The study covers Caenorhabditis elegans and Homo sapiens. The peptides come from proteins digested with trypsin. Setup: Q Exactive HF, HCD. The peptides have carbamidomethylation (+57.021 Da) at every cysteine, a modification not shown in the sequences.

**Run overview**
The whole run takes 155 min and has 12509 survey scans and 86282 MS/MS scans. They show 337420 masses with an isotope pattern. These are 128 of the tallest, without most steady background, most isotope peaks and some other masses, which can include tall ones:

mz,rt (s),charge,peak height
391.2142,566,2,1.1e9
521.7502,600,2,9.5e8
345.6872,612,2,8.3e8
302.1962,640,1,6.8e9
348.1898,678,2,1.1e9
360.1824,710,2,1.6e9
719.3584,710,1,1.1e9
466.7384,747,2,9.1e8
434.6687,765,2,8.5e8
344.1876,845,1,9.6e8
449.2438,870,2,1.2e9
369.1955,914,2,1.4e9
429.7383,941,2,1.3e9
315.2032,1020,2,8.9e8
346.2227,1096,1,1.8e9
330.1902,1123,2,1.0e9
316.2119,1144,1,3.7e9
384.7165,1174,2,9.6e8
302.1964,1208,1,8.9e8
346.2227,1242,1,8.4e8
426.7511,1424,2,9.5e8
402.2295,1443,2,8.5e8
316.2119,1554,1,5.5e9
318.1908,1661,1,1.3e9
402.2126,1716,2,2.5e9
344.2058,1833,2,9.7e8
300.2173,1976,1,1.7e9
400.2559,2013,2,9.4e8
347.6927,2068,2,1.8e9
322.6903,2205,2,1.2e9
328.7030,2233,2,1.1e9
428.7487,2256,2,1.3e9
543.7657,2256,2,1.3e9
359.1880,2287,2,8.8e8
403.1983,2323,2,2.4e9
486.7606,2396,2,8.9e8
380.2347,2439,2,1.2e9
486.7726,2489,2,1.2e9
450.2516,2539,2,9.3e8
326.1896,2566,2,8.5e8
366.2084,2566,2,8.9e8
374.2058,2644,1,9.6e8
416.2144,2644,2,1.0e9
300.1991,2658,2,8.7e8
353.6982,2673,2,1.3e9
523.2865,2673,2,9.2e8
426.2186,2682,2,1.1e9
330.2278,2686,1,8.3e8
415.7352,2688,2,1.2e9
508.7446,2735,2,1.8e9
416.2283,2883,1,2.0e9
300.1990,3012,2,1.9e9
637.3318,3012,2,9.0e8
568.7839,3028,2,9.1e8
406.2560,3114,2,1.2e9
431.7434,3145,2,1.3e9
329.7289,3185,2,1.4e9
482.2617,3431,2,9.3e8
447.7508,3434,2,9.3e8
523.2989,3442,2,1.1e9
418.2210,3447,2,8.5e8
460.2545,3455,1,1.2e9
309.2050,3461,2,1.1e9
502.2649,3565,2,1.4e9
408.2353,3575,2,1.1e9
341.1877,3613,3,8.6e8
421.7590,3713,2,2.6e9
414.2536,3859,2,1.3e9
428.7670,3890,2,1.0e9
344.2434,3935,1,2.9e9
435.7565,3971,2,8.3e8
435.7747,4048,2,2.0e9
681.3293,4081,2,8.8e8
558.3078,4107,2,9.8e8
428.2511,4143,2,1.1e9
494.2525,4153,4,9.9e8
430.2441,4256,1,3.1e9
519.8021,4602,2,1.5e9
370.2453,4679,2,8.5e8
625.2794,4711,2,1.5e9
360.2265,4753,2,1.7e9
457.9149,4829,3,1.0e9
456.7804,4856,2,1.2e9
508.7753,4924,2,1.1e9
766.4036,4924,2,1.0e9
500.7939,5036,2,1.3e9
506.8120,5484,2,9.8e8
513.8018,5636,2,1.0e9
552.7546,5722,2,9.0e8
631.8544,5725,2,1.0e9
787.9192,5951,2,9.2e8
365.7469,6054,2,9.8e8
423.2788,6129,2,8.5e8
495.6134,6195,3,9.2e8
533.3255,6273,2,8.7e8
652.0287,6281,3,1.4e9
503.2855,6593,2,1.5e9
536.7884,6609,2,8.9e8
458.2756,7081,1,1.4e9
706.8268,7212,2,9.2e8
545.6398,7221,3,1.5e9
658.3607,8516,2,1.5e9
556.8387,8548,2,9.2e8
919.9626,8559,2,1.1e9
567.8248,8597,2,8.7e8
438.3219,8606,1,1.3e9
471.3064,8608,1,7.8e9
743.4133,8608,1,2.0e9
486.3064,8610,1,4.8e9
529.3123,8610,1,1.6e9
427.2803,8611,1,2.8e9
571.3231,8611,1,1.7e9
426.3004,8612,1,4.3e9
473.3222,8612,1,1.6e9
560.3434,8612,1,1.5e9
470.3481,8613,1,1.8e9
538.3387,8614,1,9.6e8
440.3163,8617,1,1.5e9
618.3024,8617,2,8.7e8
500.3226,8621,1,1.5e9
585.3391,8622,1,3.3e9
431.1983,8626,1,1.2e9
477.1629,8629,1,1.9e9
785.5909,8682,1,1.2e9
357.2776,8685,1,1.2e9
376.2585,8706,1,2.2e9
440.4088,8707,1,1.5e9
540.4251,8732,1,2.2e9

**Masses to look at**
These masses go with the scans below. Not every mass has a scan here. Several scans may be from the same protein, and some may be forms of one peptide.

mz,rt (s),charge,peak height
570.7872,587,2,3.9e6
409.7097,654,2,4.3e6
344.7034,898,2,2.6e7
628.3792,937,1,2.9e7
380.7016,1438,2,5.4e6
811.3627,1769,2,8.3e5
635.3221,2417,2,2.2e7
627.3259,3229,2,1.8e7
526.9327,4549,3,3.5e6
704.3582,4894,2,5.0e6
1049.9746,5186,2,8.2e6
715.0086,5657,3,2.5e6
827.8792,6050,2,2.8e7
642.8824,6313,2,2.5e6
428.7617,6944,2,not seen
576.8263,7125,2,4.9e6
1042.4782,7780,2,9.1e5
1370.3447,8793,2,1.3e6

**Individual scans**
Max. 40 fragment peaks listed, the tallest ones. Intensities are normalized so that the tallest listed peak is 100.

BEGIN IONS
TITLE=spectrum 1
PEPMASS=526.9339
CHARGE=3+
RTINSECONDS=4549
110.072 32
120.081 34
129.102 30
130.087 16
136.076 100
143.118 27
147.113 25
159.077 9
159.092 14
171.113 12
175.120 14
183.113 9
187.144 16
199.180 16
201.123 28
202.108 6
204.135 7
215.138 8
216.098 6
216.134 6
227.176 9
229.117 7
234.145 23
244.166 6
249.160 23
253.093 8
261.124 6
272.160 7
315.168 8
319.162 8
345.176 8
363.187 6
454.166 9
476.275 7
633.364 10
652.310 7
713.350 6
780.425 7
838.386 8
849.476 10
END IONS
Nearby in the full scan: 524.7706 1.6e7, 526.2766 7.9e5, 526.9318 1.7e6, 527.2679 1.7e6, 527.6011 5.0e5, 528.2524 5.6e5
Candidate: YLNSHDPYLLESK
P(correct): 0.90
Marked peaks: 110.072 [H immonium]; 129.102 [y1-H2O]; 130.087 [y1-NH3]; 136.076 [Y immonium]; 147.113 [y1]; 199.180 [int LL-CO]; 216.134 [y2-H2O]; 227.176 [int LL]; 234.145 [y2]; 249.160 [a2]; 253.093 [int HD]; 261.124 [int PY]; 315.168 [int LNS]; 345.176 [y3-H2O]; 363.187 [y3]; 454.166 [int NSHD]; 476.275 [y4]; 849.476 [y7]

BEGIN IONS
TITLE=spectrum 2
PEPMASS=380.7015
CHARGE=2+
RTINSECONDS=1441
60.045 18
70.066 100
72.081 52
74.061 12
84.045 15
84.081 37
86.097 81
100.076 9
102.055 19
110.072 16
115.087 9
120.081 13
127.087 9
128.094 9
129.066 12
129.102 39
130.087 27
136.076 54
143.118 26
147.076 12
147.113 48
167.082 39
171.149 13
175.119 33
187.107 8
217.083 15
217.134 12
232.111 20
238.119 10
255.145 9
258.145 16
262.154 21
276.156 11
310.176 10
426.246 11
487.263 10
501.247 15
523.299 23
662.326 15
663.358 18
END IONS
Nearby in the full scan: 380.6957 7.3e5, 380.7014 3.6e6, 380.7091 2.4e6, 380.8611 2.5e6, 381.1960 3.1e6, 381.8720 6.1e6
Candidate: no peptide assigned

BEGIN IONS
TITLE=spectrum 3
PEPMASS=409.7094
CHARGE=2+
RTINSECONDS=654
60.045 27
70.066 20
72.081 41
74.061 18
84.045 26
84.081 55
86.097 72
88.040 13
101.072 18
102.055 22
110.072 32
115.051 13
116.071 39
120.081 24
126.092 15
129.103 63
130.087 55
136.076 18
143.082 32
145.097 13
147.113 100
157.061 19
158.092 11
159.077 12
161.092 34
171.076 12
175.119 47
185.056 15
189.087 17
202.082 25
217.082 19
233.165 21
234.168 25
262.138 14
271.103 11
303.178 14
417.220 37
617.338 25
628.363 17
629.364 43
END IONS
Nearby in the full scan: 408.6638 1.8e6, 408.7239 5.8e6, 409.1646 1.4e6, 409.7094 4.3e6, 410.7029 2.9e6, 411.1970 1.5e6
Candidate: no peptide assigned

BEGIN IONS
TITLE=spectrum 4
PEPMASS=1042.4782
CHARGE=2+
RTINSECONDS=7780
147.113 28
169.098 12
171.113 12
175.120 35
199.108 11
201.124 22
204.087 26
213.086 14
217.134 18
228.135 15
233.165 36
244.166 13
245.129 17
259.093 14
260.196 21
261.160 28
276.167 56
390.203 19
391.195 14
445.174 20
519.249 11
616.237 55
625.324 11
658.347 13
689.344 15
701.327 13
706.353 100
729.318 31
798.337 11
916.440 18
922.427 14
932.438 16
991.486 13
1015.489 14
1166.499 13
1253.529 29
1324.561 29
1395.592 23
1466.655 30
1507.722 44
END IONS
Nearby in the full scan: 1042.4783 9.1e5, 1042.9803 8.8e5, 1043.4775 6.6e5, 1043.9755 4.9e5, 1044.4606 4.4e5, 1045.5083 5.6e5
Candidate: FIEEVAAASEDTDPFADTR
P(correct): 0.99
Marked peaks: 171.113 [int VA]; 175.120 [y1]; 213.086 [int DP]; 217.134 [int PF-CO]; 233.165 [a2]; 245.129 [int PF]; 259.093 [int EE]; 261.160 [b2]; 276.167 [y2]; 390.203 [b3]; 391.195 [y3]; 519.249 [b4]; 706.353 [y6]; 922.427 [y8]; 1166.499 [y10]; 1253.529 [y11]; 1324.561 [y12]; 1466.655 [y14]

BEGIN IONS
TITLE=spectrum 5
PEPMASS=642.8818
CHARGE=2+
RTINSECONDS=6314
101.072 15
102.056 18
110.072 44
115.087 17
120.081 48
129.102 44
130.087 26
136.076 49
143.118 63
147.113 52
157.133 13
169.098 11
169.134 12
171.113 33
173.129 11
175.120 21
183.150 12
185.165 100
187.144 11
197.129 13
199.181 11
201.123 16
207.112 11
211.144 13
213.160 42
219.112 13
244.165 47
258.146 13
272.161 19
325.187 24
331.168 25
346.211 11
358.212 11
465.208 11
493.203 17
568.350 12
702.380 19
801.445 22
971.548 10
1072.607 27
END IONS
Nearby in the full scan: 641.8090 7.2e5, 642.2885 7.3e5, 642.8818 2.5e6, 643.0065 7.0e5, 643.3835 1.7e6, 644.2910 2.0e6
Candidate: IVTGLVDQLAQK
P(correct): 0.99
Marked peaks: 101.072 [Q immonium]; 129.102 [y1-H2O]; 130.087 [y1-NH3]; 147.113 [y1]; 185.165 [a2]; 213.160 [b2]; 258.146 [y2-NH3]; 272.161 [int TGL]; 346.211 [y3]; 702.380 [y6]; 801.445 [y7]; 971.548 [y9]; 1072.607 [y10]

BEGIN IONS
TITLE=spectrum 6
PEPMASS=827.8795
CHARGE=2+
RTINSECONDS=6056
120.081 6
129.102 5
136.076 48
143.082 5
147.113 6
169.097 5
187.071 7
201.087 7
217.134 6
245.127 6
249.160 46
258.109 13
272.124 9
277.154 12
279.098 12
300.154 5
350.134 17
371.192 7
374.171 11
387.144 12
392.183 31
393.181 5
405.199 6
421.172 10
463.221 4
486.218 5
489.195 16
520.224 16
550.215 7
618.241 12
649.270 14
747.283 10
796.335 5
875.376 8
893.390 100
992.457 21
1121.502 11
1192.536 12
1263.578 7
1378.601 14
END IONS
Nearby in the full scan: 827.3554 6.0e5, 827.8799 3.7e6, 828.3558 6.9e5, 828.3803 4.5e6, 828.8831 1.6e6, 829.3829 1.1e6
Candidate: IYDAAEVPFEDEEK
P(correct): 0.99
Marked peaks: 120.081 [F immonium]; 129.102 [y1-H2O]; 136.076 [Y immonium]; 143.082 [int AA]; 147.113 [y1]; 187.071 [int DA]; 201.087 [int AE]; 217.134 [int PF-CO]; 245.127 [int PF]; 249.160 [a2]; 258.109 [int DAA]; 272.124 [int AAE]; 277.154 [b2]; 279.098 [int YD]; 300.154 [int AEV]; 350.134 [int YDA]; 371.192 [int AAEV]; 374.171 [b3-H2O]; 392.183 [b3]; 405.199 [y3]; 421.172 [int YDAA]; 463.221 [b4]; 489.195 [int PFED]; 520.224 [y4]; 618.241 [int PFEDE]; 649.270 [y5]; 747.283 [int PFEDEE]; 796.335 [y6]; 875.376 [y7-H2O]; 893.390 [y7]; 992.457 [y8]; 1121.502 [y9]; 1192.536 [y10]; 1263.578 [y11]; 1378.601 [y12]

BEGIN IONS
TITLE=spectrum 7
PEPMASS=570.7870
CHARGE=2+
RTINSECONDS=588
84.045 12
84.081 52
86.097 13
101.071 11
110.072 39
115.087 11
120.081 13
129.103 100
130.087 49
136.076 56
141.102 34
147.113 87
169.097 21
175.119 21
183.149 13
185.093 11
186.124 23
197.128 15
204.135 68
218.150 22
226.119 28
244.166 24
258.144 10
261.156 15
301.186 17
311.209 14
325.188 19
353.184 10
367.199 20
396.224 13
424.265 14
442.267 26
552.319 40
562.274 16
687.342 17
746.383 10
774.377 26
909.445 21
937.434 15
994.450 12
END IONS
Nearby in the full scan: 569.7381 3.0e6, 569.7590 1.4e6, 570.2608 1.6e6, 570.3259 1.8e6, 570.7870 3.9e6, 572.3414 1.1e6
Candidate: RVESSQSYGK
P(correct): 0.90
Marked peaks: 84.045 [E-H2O immonium]; 84.081 [K-NH3 immonium]; 101.071 [Q immonium]; 129.103 [y1-H2O]; 130.087 [y1-NH3]; 136.076 [Y immonium]; 147.113 [y1]; 186.124 [y2-H2O]; 204.135 [y2]; 367.199 [y3]; 562.274 [parent-NH3^2]; 687.342 [b6]; 746.383 [a7]; 774.377 [b7]; 909.445 [a8]; 937.434 [b8]; 994.450 [b9]

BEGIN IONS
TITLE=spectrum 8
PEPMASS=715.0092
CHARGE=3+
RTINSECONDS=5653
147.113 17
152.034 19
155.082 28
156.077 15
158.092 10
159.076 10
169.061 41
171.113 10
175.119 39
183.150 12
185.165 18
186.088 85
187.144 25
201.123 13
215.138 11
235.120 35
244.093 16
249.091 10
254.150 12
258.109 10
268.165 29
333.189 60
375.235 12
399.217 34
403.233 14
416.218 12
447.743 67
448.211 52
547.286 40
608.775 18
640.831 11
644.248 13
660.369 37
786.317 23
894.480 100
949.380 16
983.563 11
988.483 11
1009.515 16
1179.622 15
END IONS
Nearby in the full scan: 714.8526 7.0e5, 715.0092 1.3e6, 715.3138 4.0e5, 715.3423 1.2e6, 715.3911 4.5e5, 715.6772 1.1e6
Candidate: GQFDGTQETGLDPHLVN(+0.98)GTR
P(correct): 0.99
Marked peaks: 158.092 [a2]; 159.076 [int GT]; 169.061 [b2-NH3]; 171.113 [int GL]; 175.119 [y1]; 186.088 [b2]; 235.120 [int PH]; 258.109 [int QE]; 333.189 [y3]; 399.217 [y7^2]; 447.743 [y8^2]; 448.211 [y4]; 547.286 [y5]; 640.831 [y12^2]; 660.369 [y6]; 894.480 [y8]; 1009.515 [y9]; 1179.622 [y11]

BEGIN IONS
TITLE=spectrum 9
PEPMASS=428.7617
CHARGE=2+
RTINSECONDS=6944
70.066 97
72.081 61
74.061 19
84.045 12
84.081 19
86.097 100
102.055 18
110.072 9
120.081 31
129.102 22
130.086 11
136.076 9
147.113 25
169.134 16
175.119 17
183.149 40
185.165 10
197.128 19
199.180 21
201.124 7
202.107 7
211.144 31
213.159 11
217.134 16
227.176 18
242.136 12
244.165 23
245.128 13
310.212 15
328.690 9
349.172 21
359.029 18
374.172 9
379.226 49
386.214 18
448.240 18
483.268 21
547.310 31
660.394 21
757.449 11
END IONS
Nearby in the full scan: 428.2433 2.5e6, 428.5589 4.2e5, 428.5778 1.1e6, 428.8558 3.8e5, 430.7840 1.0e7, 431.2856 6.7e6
Candidate: none found

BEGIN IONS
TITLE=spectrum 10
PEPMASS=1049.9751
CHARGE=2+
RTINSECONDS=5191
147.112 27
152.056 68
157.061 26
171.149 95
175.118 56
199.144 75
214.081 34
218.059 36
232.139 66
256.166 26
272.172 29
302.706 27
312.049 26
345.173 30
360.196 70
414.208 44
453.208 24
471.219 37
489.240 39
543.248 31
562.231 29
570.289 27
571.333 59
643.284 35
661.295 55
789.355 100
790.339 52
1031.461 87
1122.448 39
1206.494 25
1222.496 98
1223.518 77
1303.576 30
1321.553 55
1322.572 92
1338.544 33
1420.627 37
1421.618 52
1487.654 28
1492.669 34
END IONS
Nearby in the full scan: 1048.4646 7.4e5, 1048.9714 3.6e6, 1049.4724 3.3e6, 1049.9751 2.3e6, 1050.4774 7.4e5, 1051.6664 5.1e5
Candidate: unassigned

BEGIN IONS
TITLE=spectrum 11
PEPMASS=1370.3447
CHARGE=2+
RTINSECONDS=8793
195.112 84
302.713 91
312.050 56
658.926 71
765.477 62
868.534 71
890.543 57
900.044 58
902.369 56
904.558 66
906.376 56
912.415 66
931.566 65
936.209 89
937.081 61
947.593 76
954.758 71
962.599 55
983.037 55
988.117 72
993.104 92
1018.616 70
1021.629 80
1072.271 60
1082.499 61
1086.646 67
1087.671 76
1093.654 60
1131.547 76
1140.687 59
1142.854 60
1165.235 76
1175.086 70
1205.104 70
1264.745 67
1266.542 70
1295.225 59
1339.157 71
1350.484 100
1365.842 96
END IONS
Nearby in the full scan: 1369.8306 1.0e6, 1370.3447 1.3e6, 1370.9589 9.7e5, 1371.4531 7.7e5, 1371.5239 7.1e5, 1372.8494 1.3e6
Candidate: unknown

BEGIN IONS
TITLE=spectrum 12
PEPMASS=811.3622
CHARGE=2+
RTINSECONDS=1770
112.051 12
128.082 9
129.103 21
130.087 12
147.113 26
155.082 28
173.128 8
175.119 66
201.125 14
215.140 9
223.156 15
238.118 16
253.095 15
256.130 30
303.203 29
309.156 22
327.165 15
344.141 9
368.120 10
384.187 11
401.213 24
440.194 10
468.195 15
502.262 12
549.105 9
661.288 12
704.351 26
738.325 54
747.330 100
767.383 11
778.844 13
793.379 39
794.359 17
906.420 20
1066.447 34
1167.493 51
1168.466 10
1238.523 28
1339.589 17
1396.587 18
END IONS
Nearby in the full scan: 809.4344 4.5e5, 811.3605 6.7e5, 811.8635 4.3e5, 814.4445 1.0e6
Candidate: GAPGTATCSDTTTPER
P(correct): 0.99
Marked peaks: 155.082 [int PG]; 175.119 [y1]; 238.118 [int PGT-H2O]; 256.130 [int PGT]; 327.165 [int APGT]; 384.187 [b5]; 401.213 [y3]; 502.262 [y4]; 661.288 [y12-H2O^2]; 704.351 [y6]; 738.325 [y14-H2O^2]; 747.330 [y14^2]; 906.420 [y8]; 1066.447 [y9]; 1167.493 [y10]; 1238.523 [y11]; 1339.589 [y12]; 1396.587 [y13]

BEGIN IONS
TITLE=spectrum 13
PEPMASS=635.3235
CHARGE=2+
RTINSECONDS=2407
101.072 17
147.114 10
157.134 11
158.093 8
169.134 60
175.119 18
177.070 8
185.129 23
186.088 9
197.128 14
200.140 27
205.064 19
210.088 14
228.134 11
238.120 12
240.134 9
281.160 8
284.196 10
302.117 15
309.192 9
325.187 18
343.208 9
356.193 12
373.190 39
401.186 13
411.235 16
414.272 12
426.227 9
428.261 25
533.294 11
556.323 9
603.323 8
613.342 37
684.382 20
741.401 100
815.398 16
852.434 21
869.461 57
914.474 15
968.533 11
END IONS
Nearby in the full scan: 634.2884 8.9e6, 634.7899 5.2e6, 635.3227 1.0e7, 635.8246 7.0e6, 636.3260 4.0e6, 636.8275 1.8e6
Candidate: M(+15.99)GPVQGAGGAPGVR
P(correct): 0.99
Marked peaks: 101.072 [Q immonium]; 158.093 [y1-NH3]; 169.134 [int PV-CO]; 175.119 [y1]; 177.070 [a2]; 186.088 [int QG]; 197.128 [int PV]; 200.140 [int VQ-CO]; 205.064 [b2]; 228.134 [int VQ]; 238.120 [b3-CH4SO]; 302.117 [b3]; 325.187 [int PVQ]; 356.193 [int VQGA]; 373.190 [a4]; 401.186 [b4]; 411.235 [y4-NH3]; 428.261 [y4]; 533.294 [y12^2]; 556.323 [y6]; 603.323 [parent-CH4SO^2]; 613.342 [y7]; 684.382 [y8]; 741.401 [y9]; 852.434 [y10-NH3]; 869.461 [y10]; 968.533 [y11]

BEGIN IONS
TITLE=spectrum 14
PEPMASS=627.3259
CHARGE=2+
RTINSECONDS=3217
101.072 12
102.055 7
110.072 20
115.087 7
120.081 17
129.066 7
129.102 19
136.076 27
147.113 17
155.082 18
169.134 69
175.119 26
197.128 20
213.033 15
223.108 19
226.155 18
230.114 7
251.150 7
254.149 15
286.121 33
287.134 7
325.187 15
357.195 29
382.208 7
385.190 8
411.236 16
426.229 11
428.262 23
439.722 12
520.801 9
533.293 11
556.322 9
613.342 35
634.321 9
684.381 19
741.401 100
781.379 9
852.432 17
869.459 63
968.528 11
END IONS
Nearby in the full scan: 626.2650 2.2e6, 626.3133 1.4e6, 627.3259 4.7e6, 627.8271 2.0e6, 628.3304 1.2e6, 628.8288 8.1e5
Against scan 13, the neutral mass is about 16.00 Da lighter. The peaks in common include scan 13's y4, y6, y7, y8, y9, y10, y11 and y12^2. Moved by the same mass: scan 13's b3 to 286.121, b4 to 385.190.
Candidate: MGPVQGAGGAPGVR
P(correct): 0.99
Marked peaks: 101.072 [Q immonium]; 129.066 [int GA]; 155.082 [int GP]; 169.134 [int PV-CO]; 175.119 [y1]; 197.128 [int PV]; 254.149 [int GPV]; 286.121 [b3]; 325.187 [int PVQ]; 357.195 [a4]; 382.208 [int GPVQ]; 385.190 [b4]; 411.236 [y4-NH3]; 428.262 [y4]; 533.293 [y12^2]; 556.322 [y6]; 613.342 [y7]; 684.381 [y8]; 741.401 [y9]; 852.432 [y10-NH3]; 869.459 [y10]; 968.528 [y11]

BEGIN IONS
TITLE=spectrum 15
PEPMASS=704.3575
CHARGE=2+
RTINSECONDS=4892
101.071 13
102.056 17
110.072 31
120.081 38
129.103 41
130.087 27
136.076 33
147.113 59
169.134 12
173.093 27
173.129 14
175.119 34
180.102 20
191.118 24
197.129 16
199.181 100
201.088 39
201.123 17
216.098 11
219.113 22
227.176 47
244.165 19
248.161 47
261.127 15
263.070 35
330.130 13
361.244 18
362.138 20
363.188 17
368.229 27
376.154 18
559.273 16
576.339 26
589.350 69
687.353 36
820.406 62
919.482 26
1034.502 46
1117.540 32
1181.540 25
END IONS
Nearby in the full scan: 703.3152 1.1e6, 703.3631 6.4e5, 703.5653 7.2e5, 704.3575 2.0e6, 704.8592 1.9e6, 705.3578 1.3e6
Candidate: LLM(+15.99)DVDESQLTK
P(correct): 0.99
Marked peaks: 101.071 [Q immonium]; 102.056 [E immonium]; 129.103 [y1-H2O]; 130.087 [y1-NH3]; 147.113 [y1]; 199.181 [a2]; 227.176 [b2]; 248.161 [y2]; 330.130 [int DVD]; 361.244 [y3]; 362.138 [int M(+15.99)DV]; 376.154 [int LM(+15.99)D]; 576.339 [y5]; 820.406 [y7]; 919.482 [y8]; 1034.502 [y9]; 1117.540 [y10-CH4SO]; 1181.540 [y10]

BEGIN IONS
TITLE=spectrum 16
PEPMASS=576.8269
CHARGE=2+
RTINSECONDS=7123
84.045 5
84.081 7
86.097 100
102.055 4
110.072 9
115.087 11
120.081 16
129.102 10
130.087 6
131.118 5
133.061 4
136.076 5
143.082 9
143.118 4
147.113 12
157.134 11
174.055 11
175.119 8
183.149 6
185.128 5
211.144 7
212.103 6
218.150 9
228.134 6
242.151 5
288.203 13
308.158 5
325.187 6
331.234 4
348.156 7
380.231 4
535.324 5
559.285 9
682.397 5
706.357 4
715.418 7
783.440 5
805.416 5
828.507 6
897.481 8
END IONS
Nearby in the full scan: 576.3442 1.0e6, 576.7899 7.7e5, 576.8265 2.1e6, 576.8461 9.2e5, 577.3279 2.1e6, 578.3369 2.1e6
Candidate: AAINTFGFIAK
P(correct): 0.99
Marked peaks: 84.081 [K-NH3 immonium]; 86.097 [L/I immonium]; 115.087 [a2]; 120.081 [F immonium]; 129.102 [y1-H2O]; 130.087 [y1-NH3]; 143.082 [b2]; 147.113 [y1]; 157.134 [int AI-CO]; 185.128 [int AI]; 218.150 [y2]; 228.134 [int IN]; 331.234 [y3]; 535.324 [y5]; 682.397 [y6]; 783.440 [y7]; 897.481 [y8]

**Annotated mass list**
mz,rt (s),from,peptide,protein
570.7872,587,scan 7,RVESSQSYGK,acl-14
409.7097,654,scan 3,unknown,-
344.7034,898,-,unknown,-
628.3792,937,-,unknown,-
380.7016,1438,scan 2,unknown,-
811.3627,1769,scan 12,GAPGTATCSDTTTPER,Secreted protein (Q23258)
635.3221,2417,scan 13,M(+15.99)GPVQGAGGAPGVR,rab-1
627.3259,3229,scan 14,MGPVQGAGGAPGVR,rab-1
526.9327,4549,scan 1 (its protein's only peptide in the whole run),YLNSHDPYLLESK,F57B9.1 (rests on one peptide)
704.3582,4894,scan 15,LLM(+15.99)DVDESQLTK,sftb-1
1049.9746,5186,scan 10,unknown,-
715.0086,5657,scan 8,GQFDGTQETGLDPHLVN(+0.98)GTR,mpst-1
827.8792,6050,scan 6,IYDAAEVPFEDEEK,acl-14
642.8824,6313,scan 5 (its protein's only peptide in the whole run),IVTGLVDQLAQK,Sugar phosphate phosphatase (O45417) (rests on one peptide)
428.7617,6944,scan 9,unknown,-
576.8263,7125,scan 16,AAINTFGFIAK,sftb-1
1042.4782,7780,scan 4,FIEEVAAASEDTDPFADTR,sftb-1
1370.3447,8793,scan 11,unknown,-

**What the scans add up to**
- Scans 4, 15 and 16: 3 peptides of Splicing factor 3B subunit 1 domain-containing protein (sftb-1, G5EEQ8). These scans cover residues 95-113, 496-507 and 1094-1104 of its 1322 residues.
- Scans 6 and 7: 2 peptides of Phospholipid/glycerol acyltransferase domain-containing protein (acl-14, A0A486WXW2). These scans cover residues 216-225 and 328-341 of its 417 residues.